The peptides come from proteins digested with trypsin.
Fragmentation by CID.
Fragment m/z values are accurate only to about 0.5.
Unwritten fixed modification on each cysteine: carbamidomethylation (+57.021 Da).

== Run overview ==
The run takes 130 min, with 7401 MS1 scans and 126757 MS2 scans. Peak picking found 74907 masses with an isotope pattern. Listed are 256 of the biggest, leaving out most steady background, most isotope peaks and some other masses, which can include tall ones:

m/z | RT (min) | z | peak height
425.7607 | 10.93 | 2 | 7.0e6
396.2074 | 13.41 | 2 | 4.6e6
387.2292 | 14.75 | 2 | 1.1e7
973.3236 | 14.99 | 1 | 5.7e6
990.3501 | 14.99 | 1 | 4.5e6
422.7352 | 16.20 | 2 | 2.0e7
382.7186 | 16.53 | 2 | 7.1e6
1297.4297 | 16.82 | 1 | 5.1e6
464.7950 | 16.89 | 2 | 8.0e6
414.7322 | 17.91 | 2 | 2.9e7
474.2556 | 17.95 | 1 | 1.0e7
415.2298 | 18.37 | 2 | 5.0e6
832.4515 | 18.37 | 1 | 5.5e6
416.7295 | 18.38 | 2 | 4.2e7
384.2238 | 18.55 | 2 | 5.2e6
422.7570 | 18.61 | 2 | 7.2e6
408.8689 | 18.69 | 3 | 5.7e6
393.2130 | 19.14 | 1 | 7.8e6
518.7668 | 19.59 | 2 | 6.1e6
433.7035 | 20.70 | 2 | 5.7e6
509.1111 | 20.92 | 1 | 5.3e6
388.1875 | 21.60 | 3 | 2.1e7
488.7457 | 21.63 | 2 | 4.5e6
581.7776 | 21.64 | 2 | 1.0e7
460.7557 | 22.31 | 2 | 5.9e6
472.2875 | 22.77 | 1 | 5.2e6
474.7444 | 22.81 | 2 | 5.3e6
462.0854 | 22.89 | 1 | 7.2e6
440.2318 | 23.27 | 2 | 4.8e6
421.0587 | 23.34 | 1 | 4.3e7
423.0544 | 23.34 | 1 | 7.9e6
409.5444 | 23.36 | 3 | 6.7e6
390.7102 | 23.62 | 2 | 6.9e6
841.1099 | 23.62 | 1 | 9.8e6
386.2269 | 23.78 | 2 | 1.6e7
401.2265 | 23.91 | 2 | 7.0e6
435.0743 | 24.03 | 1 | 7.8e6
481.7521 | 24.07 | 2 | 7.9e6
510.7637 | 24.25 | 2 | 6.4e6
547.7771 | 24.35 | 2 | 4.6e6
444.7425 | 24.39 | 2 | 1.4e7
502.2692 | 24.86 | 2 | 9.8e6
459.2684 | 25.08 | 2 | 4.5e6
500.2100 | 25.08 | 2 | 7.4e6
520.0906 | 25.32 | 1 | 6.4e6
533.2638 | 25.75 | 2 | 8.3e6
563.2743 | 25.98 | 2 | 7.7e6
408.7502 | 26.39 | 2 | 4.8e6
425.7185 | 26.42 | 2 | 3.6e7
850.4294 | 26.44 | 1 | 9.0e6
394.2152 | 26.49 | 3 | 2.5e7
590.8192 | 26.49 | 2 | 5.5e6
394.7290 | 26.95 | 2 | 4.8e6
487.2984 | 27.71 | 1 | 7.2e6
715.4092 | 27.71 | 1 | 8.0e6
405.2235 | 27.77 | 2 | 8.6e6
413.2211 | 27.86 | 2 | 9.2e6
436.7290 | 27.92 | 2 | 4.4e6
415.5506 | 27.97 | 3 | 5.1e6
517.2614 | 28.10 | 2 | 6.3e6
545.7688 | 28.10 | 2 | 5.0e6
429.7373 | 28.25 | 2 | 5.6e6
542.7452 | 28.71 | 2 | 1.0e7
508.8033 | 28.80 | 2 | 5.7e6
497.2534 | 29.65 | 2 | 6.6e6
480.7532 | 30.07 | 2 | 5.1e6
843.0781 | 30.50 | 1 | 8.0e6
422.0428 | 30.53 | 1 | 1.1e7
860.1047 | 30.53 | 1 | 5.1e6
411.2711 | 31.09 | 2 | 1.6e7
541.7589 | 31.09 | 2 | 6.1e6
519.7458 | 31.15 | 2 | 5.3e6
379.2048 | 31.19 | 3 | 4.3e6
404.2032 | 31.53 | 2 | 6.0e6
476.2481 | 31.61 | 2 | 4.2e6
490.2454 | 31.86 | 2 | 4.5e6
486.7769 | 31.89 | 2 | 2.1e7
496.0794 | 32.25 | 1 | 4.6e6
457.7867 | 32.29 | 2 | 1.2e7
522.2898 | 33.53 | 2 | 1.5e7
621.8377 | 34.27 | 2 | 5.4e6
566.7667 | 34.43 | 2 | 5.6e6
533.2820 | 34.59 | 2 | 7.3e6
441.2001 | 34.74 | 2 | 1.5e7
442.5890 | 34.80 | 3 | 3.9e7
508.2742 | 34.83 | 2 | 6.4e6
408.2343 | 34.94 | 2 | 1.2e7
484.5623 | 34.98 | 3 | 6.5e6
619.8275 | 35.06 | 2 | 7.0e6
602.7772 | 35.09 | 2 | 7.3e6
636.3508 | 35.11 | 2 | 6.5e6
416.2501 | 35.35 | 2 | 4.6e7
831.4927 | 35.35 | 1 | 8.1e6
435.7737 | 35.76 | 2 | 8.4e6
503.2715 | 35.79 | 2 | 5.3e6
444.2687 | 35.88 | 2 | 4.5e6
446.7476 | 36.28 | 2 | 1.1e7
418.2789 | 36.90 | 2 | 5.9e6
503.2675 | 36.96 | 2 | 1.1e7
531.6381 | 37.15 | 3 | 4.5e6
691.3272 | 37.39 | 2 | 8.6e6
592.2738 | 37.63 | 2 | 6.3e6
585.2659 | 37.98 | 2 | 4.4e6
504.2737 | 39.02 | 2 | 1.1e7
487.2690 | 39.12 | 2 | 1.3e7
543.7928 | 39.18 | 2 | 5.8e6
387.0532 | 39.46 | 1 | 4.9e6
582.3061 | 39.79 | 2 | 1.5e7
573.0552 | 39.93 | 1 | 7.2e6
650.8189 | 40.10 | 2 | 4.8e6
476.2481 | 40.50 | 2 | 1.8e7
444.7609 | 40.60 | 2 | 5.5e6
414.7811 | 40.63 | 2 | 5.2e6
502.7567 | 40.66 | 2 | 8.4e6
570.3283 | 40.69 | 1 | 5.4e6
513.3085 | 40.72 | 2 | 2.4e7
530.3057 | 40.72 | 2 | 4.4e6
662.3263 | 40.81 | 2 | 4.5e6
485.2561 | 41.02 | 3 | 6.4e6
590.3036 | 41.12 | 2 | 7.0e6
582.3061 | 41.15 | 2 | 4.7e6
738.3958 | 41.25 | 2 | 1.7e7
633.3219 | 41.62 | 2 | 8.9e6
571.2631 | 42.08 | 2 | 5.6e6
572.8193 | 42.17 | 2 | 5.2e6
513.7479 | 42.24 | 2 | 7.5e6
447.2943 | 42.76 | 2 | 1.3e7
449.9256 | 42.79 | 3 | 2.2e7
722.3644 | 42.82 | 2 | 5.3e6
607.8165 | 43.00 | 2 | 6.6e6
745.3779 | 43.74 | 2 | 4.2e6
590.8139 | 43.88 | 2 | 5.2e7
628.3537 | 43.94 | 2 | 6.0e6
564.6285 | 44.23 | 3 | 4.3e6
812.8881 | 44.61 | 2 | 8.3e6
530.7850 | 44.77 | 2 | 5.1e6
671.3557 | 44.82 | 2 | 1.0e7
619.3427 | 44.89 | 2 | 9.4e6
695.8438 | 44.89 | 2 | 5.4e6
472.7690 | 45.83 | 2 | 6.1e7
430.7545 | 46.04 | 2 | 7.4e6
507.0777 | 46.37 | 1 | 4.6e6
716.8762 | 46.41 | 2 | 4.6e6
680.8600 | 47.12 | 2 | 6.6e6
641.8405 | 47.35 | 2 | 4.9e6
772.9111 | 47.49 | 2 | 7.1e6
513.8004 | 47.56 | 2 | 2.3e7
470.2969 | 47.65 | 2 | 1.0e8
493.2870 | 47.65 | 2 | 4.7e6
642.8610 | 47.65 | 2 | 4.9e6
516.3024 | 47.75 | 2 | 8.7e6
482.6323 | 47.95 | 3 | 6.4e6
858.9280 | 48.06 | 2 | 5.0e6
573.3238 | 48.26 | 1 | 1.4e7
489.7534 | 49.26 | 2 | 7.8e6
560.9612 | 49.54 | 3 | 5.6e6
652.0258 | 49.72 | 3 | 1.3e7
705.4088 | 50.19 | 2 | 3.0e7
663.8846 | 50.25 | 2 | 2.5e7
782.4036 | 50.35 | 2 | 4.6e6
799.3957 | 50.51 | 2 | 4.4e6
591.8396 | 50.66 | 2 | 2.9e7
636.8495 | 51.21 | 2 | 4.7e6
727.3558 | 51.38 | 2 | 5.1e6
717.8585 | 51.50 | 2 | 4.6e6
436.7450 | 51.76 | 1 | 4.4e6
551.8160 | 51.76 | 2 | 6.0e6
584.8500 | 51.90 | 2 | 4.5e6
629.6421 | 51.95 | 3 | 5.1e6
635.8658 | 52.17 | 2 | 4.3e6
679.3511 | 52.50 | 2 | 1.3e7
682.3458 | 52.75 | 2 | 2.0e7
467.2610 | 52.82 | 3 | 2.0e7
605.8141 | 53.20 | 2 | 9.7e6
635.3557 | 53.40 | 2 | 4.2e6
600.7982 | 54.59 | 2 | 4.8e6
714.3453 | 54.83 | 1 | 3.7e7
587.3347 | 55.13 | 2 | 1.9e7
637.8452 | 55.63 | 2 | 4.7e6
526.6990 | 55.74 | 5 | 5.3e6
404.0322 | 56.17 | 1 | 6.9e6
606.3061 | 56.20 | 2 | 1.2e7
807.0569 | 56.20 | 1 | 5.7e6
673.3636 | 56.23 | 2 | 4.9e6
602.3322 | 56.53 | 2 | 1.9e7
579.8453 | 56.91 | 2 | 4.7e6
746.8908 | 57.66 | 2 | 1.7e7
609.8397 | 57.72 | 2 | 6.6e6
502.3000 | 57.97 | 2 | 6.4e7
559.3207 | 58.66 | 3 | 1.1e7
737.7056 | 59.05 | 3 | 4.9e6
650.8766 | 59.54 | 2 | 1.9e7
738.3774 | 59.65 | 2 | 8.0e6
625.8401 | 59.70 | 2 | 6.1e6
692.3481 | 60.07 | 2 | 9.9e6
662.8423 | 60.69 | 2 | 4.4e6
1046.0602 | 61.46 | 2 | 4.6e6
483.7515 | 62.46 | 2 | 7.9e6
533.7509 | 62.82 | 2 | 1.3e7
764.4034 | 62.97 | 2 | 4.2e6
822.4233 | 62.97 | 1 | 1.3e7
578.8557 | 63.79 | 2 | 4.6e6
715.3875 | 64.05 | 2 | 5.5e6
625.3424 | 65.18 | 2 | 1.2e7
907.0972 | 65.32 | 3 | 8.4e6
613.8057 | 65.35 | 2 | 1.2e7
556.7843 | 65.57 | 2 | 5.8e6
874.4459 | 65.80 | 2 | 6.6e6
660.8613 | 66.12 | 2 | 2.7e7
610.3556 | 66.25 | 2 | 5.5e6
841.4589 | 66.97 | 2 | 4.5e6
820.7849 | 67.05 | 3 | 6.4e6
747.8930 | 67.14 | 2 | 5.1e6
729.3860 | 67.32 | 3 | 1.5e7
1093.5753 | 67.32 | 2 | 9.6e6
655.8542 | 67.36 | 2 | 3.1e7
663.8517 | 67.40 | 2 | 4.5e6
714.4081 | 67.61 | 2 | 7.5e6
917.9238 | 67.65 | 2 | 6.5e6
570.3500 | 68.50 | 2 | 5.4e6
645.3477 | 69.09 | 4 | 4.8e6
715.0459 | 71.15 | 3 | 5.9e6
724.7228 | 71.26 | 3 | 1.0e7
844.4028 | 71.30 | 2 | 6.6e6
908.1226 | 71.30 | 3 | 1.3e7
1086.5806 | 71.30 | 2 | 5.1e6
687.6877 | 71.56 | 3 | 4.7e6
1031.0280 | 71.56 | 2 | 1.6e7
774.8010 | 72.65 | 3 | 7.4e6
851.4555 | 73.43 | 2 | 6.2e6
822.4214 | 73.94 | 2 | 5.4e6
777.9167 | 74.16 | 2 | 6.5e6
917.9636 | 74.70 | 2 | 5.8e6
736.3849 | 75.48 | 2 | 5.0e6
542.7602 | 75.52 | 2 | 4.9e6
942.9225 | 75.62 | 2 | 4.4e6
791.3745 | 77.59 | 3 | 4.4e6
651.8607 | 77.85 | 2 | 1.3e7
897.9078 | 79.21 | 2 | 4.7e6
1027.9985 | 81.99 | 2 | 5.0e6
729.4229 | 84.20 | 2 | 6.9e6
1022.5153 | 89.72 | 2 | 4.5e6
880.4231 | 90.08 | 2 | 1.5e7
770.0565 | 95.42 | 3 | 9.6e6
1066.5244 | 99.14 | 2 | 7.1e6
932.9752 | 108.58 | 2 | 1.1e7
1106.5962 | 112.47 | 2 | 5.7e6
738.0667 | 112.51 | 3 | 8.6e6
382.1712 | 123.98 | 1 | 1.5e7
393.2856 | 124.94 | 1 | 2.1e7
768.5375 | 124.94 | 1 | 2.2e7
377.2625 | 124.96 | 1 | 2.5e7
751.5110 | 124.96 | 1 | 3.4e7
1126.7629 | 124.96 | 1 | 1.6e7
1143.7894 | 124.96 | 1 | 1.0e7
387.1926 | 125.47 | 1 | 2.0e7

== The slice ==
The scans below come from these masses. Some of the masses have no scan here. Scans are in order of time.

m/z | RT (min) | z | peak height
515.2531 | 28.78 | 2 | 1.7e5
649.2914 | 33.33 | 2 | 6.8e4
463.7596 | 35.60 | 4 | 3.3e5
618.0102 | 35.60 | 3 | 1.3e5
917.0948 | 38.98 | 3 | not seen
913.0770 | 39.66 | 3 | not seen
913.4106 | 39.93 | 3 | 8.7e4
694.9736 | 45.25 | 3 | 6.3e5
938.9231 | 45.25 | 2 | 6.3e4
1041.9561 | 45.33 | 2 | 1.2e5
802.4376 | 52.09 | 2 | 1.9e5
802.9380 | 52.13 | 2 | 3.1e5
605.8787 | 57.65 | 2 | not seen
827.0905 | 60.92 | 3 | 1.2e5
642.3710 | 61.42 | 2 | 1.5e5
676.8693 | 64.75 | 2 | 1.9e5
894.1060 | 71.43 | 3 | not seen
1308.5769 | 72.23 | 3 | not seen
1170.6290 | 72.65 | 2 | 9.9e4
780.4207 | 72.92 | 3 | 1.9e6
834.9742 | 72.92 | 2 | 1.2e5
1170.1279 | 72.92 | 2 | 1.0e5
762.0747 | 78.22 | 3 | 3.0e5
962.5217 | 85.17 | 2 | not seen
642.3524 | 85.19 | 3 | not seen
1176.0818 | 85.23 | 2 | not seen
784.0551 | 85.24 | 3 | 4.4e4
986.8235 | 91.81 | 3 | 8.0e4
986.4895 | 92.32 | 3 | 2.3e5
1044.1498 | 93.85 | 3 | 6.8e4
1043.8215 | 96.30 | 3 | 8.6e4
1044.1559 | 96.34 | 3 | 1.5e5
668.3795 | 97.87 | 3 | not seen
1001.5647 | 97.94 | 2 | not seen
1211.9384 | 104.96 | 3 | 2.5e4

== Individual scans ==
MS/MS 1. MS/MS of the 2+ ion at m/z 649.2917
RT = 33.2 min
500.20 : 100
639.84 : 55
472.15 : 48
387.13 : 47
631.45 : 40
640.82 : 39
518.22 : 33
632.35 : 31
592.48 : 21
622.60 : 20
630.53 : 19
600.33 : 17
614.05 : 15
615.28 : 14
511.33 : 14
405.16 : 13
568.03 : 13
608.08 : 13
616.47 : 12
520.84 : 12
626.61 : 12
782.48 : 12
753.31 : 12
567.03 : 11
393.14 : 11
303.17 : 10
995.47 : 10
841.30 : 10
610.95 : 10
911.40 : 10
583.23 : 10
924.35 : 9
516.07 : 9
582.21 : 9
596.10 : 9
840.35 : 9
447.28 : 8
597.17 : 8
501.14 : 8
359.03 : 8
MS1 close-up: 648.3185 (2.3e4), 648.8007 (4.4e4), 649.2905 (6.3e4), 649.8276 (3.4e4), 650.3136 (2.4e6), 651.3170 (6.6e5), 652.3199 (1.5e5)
Best match: (+42.01)-SGAEEEAAHAAGR [99%]
Fragment ions: 303.17 -> y3 | 387.13 -> b4 | 511.33 -> y5 | 516.07 -> b5 | 520.84 -> y10++ | 582.21 -> y6 | 639.84 -> p-H2O++ | 782.48 -> y8 | 911.40 -> y9 | 924.35 -> b9 | 995.47 -> b10

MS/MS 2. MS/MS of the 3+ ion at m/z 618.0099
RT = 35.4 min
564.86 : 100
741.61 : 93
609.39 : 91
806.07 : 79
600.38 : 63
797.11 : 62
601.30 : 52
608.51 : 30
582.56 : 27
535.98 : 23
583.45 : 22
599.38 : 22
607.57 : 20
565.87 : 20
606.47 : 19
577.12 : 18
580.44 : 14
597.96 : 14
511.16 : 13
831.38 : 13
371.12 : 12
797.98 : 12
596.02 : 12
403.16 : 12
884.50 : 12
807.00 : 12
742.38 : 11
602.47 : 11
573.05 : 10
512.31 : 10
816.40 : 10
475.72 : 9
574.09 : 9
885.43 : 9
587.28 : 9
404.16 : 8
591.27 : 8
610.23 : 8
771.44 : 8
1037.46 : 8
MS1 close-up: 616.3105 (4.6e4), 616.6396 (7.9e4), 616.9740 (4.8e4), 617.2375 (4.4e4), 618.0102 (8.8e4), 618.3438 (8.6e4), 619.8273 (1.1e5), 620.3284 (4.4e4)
Best match: LKEPSTNVVLADHVTTK [90%]
Fragment ions: 371.12 -> b3 | 577.12 -> b11++ | 580.44 -> y16+++ | 741.61 -> y14++ | 771.44 -> y7 | 797.11 -> y15-H2O++ | 806.07 -> y15++ | 884.50 -> y8

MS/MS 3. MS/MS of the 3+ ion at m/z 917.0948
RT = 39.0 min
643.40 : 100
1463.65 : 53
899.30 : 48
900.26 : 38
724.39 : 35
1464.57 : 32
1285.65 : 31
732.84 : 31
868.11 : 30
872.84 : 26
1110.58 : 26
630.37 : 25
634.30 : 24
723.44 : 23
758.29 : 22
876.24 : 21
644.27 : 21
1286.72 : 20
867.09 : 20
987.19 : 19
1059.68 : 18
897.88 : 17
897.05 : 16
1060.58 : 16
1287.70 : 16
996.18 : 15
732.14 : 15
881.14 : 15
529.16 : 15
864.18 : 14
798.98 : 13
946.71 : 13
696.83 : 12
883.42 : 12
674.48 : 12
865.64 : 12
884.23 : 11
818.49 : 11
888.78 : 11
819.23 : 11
Best match: AQAEPIEHDNSDGVPETTVQTPQER isolated at M+1 [90%]
Fragment ions: 529.16 -> y4 | 630.37 -> y5 | 643.40 -> y11++ | 723.44 -> b14-H2O++ | 732.14 -> b14++ | 758.29 -> y6 | 876.24 -> b8 | 946.71 -> b18++ | 987.19 -> b19-H2O++ | 996.18 -> b19++ | 1059.68 -> y9 | 1110.58 -> b21++ | 1285.65 -> y11 | 1286.72 -> y11 isotope | 1463.65 -> b14 | 1464.57 -> b14 isotope

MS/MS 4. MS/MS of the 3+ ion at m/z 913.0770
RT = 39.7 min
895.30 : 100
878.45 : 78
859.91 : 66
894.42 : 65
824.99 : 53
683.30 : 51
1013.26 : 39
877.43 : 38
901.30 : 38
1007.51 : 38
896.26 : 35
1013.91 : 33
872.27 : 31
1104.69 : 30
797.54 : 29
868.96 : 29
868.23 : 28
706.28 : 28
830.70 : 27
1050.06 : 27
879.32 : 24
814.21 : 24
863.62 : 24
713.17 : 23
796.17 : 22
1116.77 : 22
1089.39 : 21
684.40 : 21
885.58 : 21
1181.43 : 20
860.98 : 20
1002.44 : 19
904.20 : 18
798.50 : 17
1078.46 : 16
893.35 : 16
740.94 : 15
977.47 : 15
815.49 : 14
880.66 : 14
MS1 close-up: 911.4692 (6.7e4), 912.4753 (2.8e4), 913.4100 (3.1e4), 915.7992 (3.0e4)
Best match: AAPAEDGTTSTSPETNETVTAEAETEK [90%]
Fragment ions: 706.28 -> y6 | 713.17 -> b8 | 814.21 -> b9 | 824.99 -> y15++ | 868.23 -> y16++ | 878.45 -> y8 | 879.32 -> y8 isotope | 880.66 -> b18++ | 901.30 -> b10 | 977.47 -> y9 | 1002.44 -> b11 | 1007.51 -> b21-H2O++ | 1013.26 -> y19++ | 1078.46 -> y10 | 1089.39 -> b12 | 1116.77 -> b23++ | 1181.43 -> b24++

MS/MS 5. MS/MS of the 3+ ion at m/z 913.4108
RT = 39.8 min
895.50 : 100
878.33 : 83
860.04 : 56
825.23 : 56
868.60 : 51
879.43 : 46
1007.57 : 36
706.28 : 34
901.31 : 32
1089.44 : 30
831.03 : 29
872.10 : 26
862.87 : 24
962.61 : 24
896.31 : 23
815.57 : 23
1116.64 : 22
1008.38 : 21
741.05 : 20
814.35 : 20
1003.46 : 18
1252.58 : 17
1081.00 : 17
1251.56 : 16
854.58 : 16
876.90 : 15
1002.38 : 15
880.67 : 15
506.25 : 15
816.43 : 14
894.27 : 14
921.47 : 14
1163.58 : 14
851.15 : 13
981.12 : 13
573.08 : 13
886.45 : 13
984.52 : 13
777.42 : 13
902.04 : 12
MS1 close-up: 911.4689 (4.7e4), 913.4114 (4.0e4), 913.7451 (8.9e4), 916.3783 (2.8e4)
Best match: AAPAEDGTTSTSPETNETVTAEAETEK isolated at M+1 [90%]
Fragment ions: 506.25 -> y4 | 706.28 -> y6 | 777.42 -> y7 | 814.35 -> b9 | 825.23 -> y15++ | 868.60 -> y16++ | 878.33 -> y8 | 879.43 -> y8 isotope | 901.31 -> b10 | 921.47 -> b19-H2O++ | 962.61 -> y18++ | 981.12 -> b20++ | 1002.38 -> b11 | 1007.57 -> b21-H2O++ | 1081.00 -> b22++ | 1089.44 -> b12 | 1116.64 -> b23++

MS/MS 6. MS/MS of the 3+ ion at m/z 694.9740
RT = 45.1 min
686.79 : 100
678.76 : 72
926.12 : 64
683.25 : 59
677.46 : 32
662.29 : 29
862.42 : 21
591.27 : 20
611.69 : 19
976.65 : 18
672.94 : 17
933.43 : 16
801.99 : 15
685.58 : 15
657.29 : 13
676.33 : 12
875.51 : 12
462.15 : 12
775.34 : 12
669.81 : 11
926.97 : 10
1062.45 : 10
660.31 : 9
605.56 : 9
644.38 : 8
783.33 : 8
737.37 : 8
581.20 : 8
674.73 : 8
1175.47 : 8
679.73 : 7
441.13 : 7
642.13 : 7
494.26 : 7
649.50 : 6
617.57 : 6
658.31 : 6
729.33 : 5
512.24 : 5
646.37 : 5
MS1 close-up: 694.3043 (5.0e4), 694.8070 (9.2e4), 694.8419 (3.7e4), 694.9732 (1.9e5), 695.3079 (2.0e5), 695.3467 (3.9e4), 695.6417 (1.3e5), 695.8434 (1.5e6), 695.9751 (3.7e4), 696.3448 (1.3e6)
Best match: MTTFEEGERESEYGYVR [99%]
Fragment ions: 494.26 -> y4 | 605.56 -> b10++ | 644.38 -> y10++ | 649.50 -> b11++ | 657.29 -> y5 | 658.31 -> y5 isotope | 672.94 -> y11++ | 737.37 -> y12++ | 801.99 -> y13++ | 875.51 -> y14++ | 926.12 -> y15++ | 976.65 -> y16++

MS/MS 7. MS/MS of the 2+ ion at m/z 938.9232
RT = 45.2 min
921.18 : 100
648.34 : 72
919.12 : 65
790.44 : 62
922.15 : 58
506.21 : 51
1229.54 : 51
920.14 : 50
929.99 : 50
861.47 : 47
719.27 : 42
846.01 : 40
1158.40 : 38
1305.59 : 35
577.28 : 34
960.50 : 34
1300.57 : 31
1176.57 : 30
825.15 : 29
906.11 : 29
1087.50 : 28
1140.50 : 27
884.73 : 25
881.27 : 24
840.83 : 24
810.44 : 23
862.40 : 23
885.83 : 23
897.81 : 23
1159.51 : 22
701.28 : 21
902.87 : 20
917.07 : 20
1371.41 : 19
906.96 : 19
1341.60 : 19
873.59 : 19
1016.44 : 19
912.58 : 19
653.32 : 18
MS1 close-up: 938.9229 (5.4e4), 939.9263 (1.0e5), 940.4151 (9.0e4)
Best match: DAAEGQESEVAAAATEEAK [99%]
Fragment ions: 577.28 -> y5 | 648.34 -> y6 | 653.32 -> y13++ | 701.28 -> b7 | 719.27 -> y7 | 790.44 -> y8 | 810.44 -> y16++ | 846.01 -> y17++ | 861.47 -> y9 | 862.40 -> y9 isotope | 929.99 -> p-H2O++ | 960.50 -> y10 | 1016.44 -> b10 | 1087.50 -> b11 | 1140.50 -> b12-H2O | 1158.40 -> b12 | 1176.57 -> y12 | 1229.54 -> b13 | 1300.57 -> b14 | 1305.59 -> y13

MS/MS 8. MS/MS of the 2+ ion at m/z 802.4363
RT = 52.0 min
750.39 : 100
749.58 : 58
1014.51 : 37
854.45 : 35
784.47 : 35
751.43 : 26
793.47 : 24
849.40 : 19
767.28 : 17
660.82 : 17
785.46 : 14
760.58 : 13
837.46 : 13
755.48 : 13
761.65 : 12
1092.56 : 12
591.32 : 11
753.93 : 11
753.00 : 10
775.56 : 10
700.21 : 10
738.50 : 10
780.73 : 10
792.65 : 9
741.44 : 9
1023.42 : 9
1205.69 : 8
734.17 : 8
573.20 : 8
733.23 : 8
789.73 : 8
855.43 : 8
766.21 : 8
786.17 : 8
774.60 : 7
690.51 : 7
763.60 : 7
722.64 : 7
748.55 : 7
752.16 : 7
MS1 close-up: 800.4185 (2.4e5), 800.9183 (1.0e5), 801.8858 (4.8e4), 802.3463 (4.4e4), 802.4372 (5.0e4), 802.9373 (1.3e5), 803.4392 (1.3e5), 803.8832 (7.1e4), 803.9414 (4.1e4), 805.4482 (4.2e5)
Best match: TAIIINEVPYQTNK [90%]
Fragment ions: 738.50 -> b7-NH3 | 750.39 -> y6 | 751.43 -> y6 isotope | 752.16 -> y13++ | 755.48 -> b7 | 793.47 -> p-H2O++ | 837.46 -> b8-NH3 | 849.40 -> y7 | 854.45 -> b8 | 855.43 -> b8 isotope | 1092.56 -> y9 | 1205.69 -> y10

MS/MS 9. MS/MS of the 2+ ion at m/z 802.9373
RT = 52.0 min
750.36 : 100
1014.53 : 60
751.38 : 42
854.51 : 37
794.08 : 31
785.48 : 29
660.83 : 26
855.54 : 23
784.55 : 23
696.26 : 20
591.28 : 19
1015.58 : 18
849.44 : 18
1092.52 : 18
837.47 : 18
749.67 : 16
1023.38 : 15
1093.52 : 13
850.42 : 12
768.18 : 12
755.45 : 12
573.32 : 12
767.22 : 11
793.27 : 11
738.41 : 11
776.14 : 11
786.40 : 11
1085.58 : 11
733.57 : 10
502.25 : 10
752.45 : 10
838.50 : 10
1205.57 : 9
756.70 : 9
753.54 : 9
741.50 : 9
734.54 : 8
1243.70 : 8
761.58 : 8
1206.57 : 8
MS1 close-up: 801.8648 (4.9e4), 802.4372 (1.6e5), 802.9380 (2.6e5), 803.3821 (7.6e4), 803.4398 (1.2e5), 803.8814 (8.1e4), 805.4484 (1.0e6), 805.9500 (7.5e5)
Best match: TAIIINEVPYQTNK isolated at M+1 [70%] or TAIIIN(+0.98)EVPYQTNK [10%]
The extra dalton could be deamidation or an isotope peak.
Fragment ions (best match): 738.41 -> b7-NH3 | 750.36 -> y6 | 751.38 -> y6 isotope | 755.45 -> b7 | 837.47 -> b8-NH3 | 838.50 -> b8-NH3 isotope | 849.44 -> y7 | 850.42 -> y7 isotope | 854.51 -> b8 | 855.54 -> b8 isotope | 1092.52 -> y9 | 1093.52 -> y9 isotope | 1205.57 -> y10 | 1206.57 -> y10 isotope

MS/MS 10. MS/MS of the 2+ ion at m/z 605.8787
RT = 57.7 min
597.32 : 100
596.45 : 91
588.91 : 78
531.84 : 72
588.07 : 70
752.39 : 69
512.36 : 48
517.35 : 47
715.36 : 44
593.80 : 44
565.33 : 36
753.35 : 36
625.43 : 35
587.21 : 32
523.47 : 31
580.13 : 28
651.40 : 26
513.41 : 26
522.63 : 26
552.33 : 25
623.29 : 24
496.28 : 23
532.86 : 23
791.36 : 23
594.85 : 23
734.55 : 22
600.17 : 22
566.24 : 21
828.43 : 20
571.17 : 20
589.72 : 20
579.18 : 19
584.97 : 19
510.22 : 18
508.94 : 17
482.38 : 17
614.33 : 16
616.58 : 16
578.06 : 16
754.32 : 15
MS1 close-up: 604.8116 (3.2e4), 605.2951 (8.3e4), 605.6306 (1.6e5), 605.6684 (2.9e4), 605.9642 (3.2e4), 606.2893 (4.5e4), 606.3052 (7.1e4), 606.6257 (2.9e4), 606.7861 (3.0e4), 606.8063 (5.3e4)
Best match: LGIVITSPALAR [35%]
Fragment ions: 496.28 -> b5 | 510.22 -> y5-NH3 | 614.33 -> y6 | 715.36 -> y7 | 828.43 -> y8

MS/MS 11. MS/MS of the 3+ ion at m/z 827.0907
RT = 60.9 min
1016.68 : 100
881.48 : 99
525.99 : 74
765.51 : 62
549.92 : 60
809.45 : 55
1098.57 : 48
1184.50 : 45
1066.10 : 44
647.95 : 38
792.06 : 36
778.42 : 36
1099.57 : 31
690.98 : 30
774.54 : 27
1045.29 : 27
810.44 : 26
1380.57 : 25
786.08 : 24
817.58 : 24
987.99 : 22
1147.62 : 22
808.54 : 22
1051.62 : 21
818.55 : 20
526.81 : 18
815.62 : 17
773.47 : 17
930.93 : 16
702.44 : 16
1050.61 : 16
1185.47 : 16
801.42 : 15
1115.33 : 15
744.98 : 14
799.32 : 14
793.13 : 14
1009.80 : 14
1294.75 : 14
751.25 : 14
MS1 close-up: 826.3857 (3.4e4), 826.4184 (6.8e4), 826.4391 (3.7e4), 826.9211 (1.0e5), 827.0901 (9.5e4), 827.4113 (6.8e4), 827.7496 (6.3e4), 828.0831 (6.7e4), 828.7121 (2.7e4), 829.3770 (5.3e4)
Best match: unassigned

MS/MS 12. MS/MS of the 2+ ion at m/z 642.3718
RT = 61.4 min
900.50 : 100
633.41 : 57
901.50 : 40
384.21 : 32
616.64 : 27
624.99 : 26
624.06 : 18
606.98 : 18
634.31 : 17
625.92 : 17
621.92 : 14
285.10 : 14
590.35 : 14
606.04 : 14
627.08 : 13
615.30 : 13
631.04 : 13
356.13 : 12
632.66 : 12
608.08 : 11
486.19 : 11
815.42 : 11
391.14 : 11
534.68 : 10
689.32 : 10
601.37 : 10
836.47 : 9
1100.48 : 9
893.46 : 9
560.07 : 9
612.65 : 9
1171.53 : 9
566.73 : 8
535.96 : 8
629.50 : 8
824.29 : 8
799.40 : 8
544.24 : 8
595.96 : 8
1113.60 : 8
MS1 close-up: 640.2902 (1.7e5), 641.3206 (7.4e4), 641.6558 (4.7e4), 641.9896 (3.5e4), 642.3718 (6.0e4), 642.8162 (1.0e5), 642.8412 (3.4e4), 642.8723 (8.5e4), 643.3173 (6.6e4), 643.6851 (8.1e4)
Best match: AVNVPDVVVFPK [99%]
Fragment ions: 285.10 -> b3 | 356.13 -> a4 | 384.21 -> b4 | 391.14 -> y3 | 606.98 -> y11++ | 633.41 -> p-H2O++ | 893.46 -> b9 | 900.50 -> y8 | 901.50 -> y8 isotope | 1113.60 -> y10

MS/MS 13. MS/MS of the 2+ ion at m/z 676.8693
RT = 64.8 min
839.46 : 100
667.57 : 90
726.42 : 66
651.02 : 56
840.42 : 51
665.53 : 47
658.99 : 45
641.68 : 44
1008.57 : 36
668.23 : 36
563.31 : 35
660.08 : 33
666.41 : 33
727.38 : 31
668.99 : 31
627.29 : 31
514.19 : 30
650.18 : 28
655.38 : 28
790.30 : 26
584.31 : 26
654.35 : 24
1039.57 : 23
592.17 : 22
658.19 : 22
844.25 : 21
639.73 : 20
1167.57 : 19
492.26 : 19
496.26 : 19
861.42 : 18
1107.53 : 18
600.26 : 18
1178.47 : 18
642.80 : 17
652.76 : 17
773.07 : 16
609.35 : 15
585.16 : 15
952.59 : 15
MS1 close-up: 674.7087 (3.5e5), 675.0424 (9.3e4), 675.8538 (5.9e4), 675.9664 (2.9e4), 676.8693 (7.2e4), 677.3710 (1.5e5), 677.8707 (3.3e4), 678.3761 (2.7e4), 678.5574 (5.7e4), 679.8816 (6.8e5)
Best match: GQQSLIYAFVAR [99%]
Fragment ions: 492.26 -> y4 | 496.26 -> b5-H2O | 514.19 -> b5 | 563.31 -> y5 | 584.31 -> y10++ | 609.35 -> b6-H2O | 627.29 -> b6 | 667.57 -> p-H2O++ | 726.42 -> y6 | 727.38 -> y6 isotope | 790.30 -> b7 | 839.46 -> y7 | 840.42 -> y7 isotope | 861.42 -> b8 | 952.59 -> y8 | 1008.57 -> b9 | 1039.57 -> y9 | 1107.53 -> b10 | 1167.57 -> y10 | 1178.47 -> b11

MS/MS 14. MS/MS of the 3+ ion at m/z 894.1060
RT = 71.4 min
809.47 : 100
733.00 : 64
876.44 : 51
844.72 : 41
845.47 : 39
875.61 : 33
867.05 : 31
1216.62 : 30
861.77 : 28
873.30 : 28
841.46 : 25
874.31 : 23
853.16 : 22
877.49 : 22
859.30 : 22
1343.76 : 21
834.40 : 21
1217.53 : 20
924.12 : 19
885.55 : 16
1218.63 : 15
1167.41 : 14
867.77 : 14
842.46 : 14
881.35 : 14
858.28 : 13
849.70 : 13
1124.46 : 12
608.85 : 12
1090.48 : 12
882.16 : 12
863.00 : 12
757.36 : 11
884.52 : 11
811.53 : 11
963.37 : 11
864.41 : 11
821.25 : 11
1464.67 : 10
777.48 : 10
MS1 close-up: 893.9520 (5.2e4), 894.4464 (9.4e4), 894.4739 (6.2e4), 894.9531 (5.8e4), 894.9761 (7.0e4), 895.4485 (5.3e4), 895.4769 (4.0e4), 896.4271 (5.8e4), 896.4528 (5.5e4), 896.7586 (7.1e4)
Best match: VGYNPDKVPFVPISGFEGDNMIER [90%]
Fragment ions: 608.85 -> b11++ | 733.00 -> y13++ | 757.36 -> b14++ or b7-NH3 | 777.48 -> y6 or b15-NH3++ | 834.40 -> y7 | 859.30 -> b16++ | 873.30 -> b8 | 924.12 -> b17++ | 963.37 -> y8 | 1167.41 -> y10 | 1216.62 -> b11 | 1217.53 -> b11 isotope | 1464.67 -> y13

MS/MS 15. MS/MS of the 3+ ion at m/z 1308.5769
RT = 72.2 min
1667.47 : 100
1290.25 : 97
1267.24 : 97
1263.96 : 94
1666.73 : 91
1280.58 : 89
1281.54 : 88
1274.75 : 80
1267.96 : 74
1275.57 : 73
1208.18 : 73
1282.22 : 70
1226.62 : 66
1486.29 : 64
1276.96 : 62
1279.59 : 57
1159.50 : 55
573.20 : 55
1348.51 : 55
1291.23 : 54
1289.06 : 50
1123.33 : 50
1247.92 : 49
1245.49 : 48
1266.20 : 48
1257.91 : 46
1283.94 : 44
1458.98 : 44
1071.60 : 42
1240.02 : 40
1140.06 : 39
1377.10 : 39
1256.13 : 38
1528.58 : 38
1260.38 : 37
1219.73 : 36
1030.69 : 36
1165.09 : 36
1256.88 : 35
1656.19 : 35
Best match: AAAYSLGAYDEGANLQAYSDNVESLDSDENSQPEATR isolated at M+2 [55%]
Fragment ions: 573.20 -> y5 | 1123.33 -> b22++ | 1348.51 -> y12 | 1377.10 -> y25++ | 1666.73 -> b17

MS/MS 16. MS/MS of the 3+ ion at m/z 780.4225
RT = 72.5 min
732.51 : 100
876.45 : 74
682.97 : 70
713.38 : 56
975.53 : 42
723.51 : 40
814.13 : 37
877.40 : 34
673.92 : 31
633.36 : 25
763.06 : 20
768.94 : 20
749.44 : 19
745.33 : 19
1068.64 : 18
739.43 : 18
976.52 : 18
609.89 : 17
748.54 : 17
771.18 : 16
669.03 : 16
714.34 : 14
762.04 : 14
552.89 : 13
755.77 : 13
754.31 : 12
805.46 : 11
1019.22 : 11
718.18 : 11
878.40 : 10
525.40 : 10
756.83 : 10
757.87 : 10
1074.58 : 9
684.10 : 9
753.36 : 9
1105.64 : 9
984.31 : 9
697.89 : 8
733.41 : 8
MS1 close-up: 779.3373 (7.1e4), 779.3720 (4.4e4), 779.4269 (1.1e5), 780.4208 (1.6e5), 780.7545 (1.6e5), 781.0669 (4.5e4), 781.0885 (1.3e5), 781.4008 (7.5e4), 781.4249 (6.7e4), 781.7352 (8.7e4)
Best match: TLTAVHDGILEDVVYPAEIVGK [60%] or TLTAVHDGLLEDVVYPAEIVGK [25%]
These differ only by I and L, which have the same mass.
Fragment ions (best match): 633.36 -> b12++ | 673.92 -> b13-H2O++ | 682.97 -> b13++ | 713.38 -> y7 | 714.34 -> y7 isotope | 723.51 -> b14-H2O++ | 732.51 -> b14++ | 814.13 -> b15++ | 876.45 -> y8 | 877.40 -> y8 isotope | 975.53 -> y9 | 976.52 -> y9 isotope | 1019.22 -> b19++ | 1068.64 -> b20++ | 1074.58 -> y10

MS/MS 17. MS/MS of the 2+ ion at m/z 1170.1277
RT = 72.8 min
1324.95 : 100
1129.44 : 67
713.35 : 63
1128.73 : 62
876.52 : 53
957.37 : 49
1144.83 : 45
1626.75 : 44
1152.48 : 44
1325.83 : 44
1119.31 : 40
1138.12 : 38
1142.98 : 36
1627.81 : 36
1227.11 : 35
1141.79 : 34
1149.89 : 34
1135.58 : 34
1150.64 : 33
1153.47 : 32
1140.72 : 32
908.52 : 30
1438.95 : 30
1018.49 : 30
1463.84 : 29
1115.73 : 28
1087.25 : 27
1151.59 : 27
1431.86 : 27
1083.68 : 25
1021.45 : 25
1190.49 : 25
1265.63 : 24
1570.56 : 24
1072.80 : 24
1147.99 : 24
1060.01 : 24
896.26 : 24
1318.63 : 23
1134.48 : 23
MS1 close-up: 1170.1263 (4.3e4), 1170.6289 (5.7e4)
Best match: TLTAVHDGILEDVVYPAEIVGK [60%] or TLTAVHDGLLEDVVYPAEIVGK [25%]
These differ only by I and L, which have the same mass.
Fragment ions (best match): 713.35 -> y7 | 876.52 -> y8 | 908.52 -> b9 | 1021.45 -> b10 | 1265.63 -> b12 | 1318.63 -> y12 | 1431.86 -> y13 | 1463.84 -> b14 | 1626.75 -> b15 | 1627.81 -> b15 isotope

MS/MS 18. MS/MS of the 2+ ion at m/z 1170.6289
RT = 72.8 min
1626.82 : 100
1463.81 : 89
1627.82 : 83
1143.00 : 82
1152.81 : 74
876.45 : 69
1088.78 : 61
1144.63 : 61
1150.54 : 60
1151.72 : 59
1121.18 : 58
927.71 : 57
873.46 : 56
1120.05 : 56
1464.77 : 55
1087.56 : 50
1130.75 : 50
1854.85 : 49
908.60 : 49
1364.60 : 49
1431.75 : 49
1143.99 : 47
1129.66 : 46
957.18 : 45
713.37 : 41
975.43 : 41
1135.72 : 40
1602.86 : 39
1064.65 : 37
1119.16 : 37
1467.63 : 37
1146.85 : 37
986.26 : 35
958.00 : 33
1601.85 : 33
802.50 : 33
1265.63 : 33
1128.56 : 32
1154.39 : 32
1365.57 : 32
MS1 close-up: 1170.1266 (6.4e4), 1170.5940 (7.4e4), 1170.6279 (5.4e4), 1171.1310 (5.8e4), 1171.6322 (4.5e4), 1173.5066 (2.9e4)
Best match: TLTAVHDGLLEDVVYPAEIVGK isolated at M+1 [45%] or TLTAVHDGILEDVVYPAEIVGK isolated at M+1 [45%]
These differ only by I and L, which have the same mass.
Fragment ions (best match): 713.37 -> y7 | 876.45 -> y8 | 908.60 -> b9 | 927.71 -> y17++ | 975.43 -> y9 | 1120.05 -> y21++ | 1150.54 -> b11 | 1265.63 -> b12 | 1364.60 -> b13 | 1365.57 -> b13 isotope | 1431.75 -> y13 | 1463.81 -> b14 | 1464.77 -> b14 isotope | 1601.85 -> y15 | 1602.86 -> y15 isotope | 1626.82 -> b15 | 1627.82 -> b15 isotope

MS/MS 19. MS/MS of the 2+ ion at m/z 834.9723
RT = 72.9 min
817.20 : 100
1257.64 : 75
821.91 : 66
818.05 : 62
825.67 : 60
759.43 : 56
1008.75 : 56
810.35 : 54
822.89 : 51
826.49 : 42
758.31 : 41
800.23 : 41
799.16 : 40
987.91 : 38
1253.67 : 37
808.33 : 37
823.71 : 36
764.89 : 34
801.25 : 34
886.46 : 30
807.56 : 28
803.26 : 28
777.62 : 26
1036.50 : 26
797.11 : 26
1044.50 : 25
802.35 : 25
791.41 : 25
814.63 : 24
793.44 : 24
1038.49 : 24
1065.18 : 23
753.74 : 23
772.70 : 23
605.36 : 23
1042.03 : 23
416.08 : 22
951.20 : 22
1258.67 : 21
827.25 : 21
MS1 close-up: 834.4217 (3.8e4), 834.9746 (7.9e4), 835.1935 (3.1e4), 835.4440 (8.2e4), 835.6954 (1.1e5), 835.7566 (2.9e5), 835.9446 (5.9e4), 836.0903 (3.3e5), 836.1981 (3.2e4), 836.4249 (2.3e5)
Best match: none found

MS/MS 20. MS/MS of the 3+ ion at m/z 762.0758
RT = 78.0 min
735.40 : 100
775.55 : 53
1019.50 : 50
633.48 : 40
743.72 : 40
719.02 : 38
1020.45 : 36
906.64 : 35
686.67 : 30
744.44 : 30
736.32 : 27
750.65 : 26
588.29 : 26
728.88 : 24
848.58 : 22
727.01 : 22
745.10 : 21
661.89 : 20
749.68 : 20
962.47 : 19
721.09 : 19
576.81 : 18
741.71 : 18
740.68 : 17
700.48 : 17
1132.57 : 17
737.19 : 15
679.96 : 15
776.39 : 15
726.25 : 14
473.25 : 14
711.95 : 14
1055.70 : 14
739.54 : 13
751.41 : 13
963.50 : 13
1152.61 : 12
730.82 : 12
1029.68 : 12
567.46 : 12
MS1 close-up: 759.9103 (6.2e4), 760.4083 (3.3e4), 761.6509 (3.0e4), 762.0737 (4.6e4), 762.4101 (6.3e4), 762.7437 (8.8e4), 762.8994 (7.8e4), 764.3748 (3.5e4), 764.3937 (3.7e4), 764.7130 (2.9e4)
Best match: KPLSCELGPGILGNIFDGIQR [99%]
Fragment ions: 473.25 -> y4 | 576.81 -> b11++ | 588.29 -> y5 | 633.48 -> b12++ | 661.89 -> b13++ | 700.48 -> y13++ | 719.02 -> b14++ | 728.88 -> y14++ | 735.40 -> y6 | 736.32 -> y6 isotope | 775.55 -> b15++ | 848.58 -> y7 | 906.64 -> b17++ | 962.47 -> y8 | 963.50 -> y8 isotope | 1019.50 -> y9 | 1020.45 -> y9 isotope | 1055.70 -> b20++ | 1132.57 -> y10 | 1152.61 -> b11

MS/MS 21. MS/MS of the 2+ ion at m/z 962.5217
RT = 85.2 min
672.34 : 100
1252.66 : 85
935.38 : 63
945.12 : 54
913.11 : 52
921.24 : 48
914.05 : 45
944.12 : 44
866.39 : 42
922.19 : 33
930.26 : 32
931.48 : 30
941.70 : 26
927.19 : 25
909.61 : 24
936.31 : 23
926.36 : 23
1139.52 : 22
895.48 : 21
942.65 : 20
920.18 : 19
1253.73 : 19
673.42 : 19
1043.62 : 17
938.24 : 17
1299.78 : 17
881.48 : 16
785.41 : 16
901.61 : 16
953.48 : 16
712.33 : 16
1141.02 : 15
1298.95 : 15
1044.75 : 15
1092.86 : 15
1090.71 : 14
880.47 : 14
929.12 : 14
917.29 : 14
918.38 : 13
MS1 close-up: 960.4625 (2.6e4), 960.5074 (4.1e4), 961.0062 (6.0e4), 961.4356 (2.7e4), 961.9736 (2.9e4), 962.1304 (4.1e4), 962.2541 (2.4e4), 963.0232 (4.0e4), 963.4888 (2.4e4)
Best match: NVLLQALEEELPADTIR [90%]
Fragment ions: 672.34 -> y6 | 673.42 -> y6 isotope | 785.41 -> y7 | 881.48 -> b8 | 953.48 -> p-H2O++ | 1043.62 -> y9 | 1139.52 -> b10 | 1252.66 -> b11 | 1253.73 -> b11 isotope

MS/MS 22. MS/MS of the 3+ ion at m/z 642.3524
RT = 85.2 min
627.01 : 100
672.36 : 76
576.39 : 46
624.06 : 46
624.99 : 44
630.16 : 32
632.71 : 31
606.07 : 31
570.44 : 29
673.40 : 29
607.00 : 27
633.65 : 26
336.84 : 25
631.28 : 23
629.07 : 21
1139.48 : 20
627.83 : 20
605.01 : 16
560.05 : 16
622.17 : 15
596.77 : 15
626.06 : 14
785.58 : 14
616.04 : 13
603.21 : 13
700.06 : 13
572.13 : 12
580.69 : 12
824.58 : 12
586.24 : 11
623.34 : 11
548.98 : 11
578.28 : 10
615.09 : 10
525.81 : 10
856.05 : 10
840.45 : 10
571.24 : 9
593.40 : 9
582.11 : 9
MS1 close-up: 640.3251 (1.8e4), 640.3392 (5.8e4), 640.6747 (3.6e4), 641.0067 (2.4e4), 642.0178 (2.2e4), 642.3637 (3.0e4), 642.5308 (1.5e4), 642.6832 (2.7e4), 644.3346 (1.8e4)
Best match: NVLLQALEEELPADTIR isolated at M+1 [60%]
Fragment ions: 336.84 -> y6++ | 570.44 -> b10++ | 627.01 -> b11++ | 672.36 -> y6 | 673.40 -> y6 isotope | 785.58 -> y7 | 856.05 -> y15++ | 1139.48 -> b10

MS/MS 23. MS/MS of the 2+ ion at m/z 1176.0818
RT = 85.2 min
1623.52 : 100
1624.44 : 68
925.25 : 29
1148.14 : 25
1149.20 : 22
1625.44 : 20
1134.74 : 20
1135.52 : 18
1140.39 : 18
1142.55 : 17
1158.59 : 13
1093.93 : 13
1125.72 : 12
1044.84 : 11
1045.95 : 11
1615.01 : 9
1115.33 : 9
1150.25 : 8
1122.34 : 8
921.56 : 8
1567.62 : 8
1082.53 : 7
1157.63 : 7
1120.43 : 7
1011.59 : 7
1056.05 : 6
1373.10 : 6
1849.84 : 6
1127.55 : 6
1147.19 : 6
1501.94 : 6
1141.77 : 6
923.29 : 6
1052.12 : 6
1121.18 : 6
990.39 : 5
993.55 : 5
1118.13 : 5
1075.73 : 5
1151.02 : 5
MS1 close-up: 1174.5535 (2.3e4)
Best match: DCLLPMGLTSENVAQQFGITR isolated at M+1 [35%] or YLMNSLKEAAEVRGHSFWGR [10%]
More than one sequence is compatible with the scan.
Fragment ions (best match): 925.25 -> y17++ | 1118.13 -> y20++ | 1501.94 -> b14

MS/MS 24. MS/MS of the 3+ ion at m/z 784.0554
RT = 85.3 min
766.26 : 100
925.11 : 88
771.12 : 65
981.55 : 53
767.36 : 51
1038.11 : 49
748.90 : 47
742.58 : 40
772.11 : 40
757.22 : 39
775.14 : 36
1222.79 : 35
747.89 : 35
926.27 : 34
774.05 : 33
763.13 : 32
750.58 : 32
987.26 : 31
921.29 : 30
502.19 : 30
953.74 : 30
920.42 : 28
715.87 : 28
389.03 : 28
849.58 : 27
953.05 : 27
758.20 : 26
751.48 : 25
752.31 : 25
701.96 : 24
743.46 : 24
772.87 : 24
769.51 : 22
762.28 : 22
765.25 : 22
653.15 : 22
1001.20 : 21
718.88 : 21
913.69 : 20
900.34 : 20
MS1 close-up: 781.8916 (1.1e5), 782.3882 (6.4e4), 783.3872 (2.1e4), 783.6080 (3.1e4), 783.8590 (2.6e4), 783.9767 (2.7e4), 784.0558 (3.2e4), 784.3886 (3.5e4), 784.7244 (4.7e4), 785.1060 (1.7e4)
Best match: DCLLPMGLTSENVAQQFGITR [90%]
Fragment ions: 389.03 -> b3 or y3 | 502.19 -> b4 | 715.87 -> b13++ | 742.58 -> b14-H2O++ | 849.58 -> y7 | 900.34 -> b8 | 920.42 -> y8 | 925.11 -> y17++ | 953.05 -> b17++ | 981.55 -> y18++ or b18++ | 1038.11 -> y19++ or b19++

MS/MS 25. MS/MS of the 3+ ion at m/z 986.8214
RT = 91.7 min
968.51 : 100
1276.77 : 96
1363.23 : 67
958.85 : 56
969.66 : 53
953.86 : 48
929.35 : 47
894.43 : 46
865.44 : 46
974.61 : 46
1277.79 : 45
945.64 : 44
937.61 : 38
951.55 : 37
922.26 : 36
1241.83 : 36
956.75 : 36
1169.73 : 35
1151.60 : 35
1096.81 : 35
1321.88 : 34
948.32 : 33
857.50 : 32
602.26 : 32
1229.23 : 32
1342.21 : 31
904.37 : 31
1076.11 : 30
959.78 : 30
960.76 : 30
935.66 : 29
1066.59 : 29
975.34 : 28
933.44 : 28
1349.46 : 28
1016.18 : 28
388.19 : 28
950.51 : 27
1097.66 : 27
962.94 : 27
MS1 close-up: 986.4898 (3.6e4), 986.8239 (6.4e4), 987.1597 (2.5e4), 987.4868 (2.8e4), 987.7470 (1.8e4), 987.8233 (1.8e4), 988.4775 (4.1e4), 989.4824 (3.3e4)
Best match: IFNTPNVAAEETWYGIEQEYTLLQK isolated at M+1 [85%]
Fragment ions: 388.19 -> y3 | 602.26 -> y5 | 857.50 -> b8 | 894.43 -> y7 | 904.37 -> b16++ | 968.51 -> b17++ | 1151.60 -> y9 | 1169.73 -> b20-H2O++ | 1229.23 -> b21++ | 1241.83 -> y21++ | 1276.77 -> b22-H2O++ | 1321.88 -> y11 | 1342.21 -> b23++ | 1349.46 -> y23++

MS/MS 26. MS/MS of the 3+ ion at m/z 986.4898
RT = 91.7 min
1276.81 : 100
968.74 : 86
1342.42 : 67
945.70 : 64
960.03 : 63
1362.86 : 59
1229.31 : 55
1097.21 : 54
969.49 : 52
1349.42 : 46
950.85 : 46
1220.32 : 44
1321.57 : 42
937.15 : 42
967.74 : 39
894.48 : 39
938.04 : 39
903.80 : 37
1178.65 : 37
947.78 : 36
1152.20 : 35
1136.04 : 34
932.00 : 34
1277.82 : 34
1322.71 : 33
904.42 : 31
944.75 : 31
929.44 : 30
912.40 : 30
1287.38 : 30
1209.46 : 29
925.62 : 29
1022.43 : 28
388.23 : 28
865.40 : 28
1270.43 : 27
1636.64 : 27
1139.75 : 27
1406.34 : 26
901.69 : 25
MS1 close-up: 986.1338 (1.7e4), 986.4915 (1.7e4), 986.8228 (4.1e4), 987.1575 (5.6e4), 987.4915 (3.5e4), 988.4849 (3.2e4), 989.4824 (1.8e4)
Best match: IFNTPNVAAEETWYGIEQEYTLLQK [90%]
Fragment ions: 388.23 -> y3 | 894.48 -> y7 | 903.80 -> b16++ | 950.85 -> y15++ | 968.74 -> b17++ | 1022.43 -> y8 | 1097.21 -> b19++ | 1136.04 -> y19++ | 1178.65 -> b20++ | 1220.32 -> b21-H2O++ | 1229.31 -> b21++ | 1276.81 -> b22-H2O++ | 1287.38 -> b12 | 1321.57 -> y11 | 1322.71 -> y11 isotope | 1342.42 -> b23++ | 1349.42 -> y23++ | 1406.34 -> b24++ | 1636.64 -> b14

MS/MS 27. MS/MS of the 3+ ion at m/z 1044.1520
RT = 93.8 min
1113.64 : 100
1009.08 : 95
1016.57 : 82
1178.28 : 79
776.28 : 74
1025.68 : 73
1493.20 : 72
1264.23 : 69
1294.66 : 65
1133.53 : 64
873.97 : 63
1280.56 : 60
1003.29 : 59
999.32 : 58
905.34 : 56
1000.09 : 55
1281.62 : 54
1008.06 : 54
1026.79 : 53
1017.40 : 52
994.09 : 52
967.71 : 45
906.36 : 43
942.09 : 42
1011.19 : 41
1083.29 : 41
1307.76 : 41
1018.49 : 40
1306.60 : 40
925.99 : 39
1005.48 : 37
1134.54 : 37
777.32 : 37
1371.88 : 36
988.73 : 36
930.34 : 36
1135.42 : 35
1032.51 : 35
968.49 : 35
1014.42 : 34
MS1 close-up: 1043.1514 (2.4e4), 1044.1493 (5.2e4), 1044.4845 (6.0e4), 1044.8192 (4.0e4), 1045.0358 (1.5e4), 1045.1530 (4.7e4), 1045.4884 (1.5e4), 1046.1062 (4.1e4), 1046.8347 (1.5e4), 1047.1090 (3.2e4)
Best match: DKGLEPSEFEDSVAQAFFDLEN(+0.98)GSQELK [80%]
Fragment ions: 776.28 -> y7 | 777.32 -> y7 isotope | 905.34 -> y8 | 925.99 -> b17++ | 999.32 -> b18++ | 1113.64 -> b20++ | 1133.53 -> y10 | 1134.54 -> y10 isotope | 1178.28 -> b21++ | 1264.23 -> b23++ | 1280.56 -> y11 | 1281.62 -> y11 isotope | 1294.66 -> y23++ | 1307.76 -> b24++ | 1371.88 -> b25++

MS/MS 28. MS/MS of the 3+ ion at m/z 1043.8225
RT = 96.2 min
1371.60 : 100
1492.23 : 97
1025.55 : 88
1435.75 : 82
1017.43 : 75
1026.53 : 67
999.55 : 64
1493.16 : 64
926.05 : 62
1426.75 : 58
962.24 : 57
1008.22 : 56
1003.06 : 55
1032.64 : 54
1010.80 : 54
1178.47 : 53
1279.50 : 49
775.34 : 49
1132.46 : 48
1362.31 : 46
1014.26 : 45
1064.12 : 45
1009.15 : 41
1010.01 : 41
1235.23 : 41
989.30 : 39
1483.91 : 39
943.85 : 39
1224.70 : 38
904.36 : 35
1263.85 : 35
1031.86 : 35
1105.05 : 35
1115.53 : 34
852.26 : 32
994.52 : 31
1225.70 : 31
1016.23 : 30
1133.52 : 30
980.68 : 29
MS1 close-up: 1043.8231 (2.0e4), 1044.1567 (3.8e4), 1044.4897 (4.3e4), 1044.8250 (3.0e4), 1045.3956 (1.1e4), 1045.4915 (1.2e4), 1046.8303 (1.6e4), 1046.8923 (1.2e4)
Best match: DKGLEPSEFEDSVAQAFFDLENGSQELK [90%]
Fragment ions: 775.34 -> y7 | 852.26 -> b16++ | 904.36 -> y8 | 926.05 -> b17++ | 999.55 -> y18++ or b18++ | 1017.43 -> y9 | 1064.12 -> y19++ | 1132.46 -> y10 or b10 | 1178.47 -> b21++ | 1235.23 -> b22++ | 1279.50 -> y11 | 1426.75 -> y12 or b26-H2O++ | 1435.75 -> b26++ | 1492.23 -> b27++

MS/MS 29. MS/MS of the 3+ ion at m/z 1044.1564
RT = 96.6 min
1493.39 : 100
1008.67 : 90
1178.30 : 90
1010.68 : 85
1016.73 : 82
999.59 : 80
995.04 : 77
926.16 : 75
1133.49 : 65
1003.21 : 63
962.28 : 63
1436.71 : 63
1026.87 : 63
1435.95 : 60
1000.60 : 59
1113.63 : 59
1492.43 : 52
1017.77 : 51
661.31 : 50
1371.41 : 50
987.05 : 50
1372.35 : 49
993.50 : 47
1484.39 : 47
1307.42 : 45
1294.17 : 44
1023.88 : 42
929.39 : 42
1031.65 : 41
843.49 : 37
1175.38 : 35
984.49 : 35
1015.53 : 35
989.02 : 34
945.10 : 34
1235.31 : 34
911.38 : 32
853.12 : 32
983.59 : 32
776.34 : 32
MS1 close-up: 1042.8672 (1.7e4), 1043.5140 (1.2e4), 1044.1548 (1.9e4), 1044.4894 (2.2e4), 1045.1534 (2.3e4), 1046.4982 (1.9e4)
Best match: DKGLEPSEFEDSVAQAFFDLENGSQELK isolated at M+1 [70%] or DKGLEPSEFEDSVAQAFFDLEN(+0.98)GSQELK [15%]
The extra dalton could be deamidation or an isotope peak.
Fragment ions (best match): 661.31 -> y6 | 926.16 -> b17++ | 999.59 -> y18++ or b18++ | 1113.63 -> b20++ | 1178.30 -> b21++ | 1235.31 -> b22++ | 1294.17 -> y23++ | 1307.42 -> b24++ | 1371.41 -> b25++ | 1435.95 -> b26++ | 1492.43 -> b27++

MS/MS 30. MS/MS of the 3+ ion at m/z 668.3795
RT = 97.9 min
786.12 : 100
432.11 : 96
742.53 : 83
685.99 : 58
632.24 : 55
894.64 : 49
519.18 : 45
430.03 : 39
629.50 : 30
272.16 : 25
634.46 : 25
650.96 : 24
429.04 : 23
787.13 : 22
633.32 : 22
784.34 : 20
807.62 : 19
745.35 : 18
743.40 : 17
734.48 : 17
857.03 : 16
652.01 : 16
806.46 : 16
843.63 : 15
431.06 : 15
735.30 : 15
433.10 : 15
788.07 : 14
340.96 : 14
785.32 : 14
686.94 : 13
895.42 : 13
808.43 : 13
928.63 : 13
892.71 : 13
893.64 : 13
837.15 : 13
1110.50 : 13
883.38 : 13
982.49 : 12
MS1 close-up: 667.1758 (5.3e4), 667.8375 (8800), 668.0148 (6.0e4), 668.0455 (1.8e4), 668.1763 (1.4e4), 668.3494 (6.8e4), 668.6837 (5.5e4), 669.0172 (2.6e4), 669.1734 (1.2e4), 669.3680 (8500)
Best match: IGGTVLEVTNVLAEAFAVAK isolated at M+1 [60%]
Fragment ions: 634.46 -> b13++ | 734.48 -> b15++ | 806.46 -> y8 | 843.63 -> b17++ | 928.63 -> b19++

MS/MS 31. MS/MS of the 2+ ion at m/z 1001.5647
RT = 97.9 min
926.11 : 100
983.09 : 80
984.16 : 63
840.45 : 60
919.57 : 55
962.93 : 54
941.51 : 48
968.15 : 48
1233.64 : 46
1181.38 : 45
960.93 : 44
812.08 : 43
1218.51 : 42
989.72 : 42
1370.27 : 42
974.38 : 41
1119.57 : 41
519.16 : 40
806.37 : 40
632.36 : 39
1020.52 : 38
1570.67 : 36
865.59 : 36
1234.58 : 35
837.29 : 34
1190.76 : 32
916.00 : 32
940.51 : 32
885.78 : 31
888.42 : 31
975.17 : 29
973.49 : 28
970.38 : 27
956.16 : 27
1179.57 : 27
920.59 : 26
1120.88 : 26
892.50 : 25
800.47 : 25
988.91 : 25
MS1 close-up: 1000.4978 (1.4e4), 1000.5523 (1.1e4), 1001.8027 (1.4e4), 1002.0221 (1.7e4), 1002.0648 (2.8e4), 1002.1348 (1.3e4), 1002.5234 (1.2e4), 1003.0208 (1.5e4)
Best match: IGGTVLEVTNVLAEAFAVAK [65%]
Fragment ions: 806.37 -> y8 | 837.29 -> y16++ | 919.57 -> y9 | 920.59 -> y9 isotope | 1179.57 -> b12-NH3 | 1233.64 -> y12 | 1234.58 -> y12 isotope

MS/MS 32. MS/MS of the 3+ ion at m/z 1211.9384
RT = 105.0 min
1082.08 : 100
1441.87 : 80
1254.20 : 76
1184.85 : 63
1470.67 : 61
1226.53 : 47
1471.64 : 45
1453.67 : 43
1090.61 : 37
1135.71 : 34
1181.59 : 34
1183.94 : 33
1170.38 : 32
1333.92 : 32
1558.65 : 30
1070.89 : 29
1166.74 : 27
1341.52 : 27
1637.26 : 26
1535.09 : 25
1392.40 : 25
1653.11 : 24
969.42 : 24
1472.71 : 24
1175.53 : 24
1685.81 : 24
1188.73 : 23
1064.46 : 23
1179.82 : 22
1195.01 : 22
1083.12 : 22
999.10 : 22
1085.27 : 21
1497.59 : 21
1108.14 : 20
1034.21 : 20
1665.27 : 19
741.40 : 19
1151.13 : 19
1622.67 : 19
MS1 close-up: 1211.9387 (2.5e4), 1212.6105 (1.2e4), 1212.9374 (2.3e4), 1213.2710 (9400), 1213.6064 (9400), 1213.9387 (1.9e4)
Best match: LAINDLPNELYDVPWDVVLIDGPSGWNPNSPGR isolated at M+1 [60%]
Fragment ions: 741.40 -> y7 | 1034.21 -> b18++ | 1082.08 -> y20++ | 1090.61 -> b19++ | 1453.67 -> y14 | 1470.67 -> b13 | 1471.64 -> b13 isotope | 1497.59 -> y27++ | 1653.11 -> b30++

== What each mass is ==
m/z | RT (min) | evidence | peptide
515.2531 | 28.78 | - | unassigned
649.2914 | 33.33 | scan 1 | (+42.01)-SGAEEEAAHAAGR
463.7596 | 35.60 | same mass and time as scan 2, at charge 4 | LKEPSTNVVLADHVTTK
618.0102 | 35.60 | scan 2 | LKEPSTNVVLADHVTTK
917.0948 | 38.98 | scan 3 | AQAEPIEHDNSDGVPETTVQTPQER isolated at M+1
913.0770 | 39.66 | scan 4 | AAPAEDGTTSTSPETNETVTAEAETEK
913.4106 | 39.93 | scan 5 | AAPAEDGTTSTSPETNETVTAEAETEK isolated at M+1
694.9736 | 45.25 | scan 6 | MTTFEEGERESEYGYVR
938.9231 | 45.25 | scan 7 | DAAEGQESEVAAAATEEAK
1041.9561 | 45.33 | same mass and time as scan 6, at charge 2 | MTTFEEGERESEYGYVR
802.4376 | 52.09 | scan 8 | TAIIINEVPYQTNK
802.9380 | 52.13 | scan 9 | TAIIINEVPYQTNK isolated at M+1 (uncertain)
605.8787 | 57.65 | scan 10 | LGIVITSPALAR (only a guess)
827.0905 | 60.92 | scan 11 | unassigned
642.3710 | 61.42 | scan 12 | AVNVPDVVVFPK
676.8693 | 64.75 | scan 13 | GQQSLIYAFVAR
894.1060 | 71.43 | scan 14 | VGYNPDKVPFVPISGFEGDNMIER
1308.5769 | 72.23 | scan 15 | AAAYSLGAYDEGANLQAYSDNVESLDSDENSQPEATR isolated at M+2 (uncertain)
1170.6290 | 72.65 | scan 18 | TLTAVHDGLLEDVVYPAEIVGK isolated at M+1 (I or L uncertain)
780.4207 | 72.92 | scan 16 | TLTAVHDGILEDVVYPAEIVGK (I or L uncertain)
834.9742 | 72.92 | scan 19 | unassigned
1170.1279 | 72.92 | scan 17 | TLTAVHDGILEDVVYPAEIVGK (I or L uncertain)
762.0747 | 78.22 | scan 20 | KPLSCELGPGILGNIFDGIQR
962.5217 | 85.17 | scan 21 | NVLLQALEEELPADTIR
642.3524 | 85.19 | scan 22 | NVLLQALEEELPADTIR isolated at M+1 (uncertain)
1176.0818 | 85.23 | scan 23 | DCLLPMGLTSENVAQQFGITR isolated at M+1 (only a guess)
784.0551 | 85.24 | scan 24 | DCLLPMGLTSENVAQQFGITR
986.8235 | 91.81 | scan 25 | IFNTPNVAAEETWYGIEQEYTLLQK isolated at M+1
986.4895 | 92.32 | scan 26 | IFNTPNVAAEETWYGIEQEYTLLQK
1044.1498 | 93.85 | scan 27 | DKGLEPSEFEDSVAQAFFDLEN(+0.98)GSQELK (uncertain)
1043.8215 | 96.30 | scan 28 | DKGLEPSEFEDSVAQAFFDLENGSQELK
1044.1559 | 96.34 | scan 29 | DKGLEPSEFEDSVAQAFFDLENGSQELK isolated at M+1 (uncertain)
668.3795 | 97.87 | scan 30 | IGGTVLEVTNVLAEAFAVAK isolated at M+1 (uncertain)
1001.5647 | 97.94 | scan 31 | IGGTVLEVTNVLAEAFAVAK (uncertain)
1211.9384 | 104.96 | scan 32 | LAINDLPNELYDVPWDVVLIDGPSGWNPNSPGR isolated at M+1 (uncertain)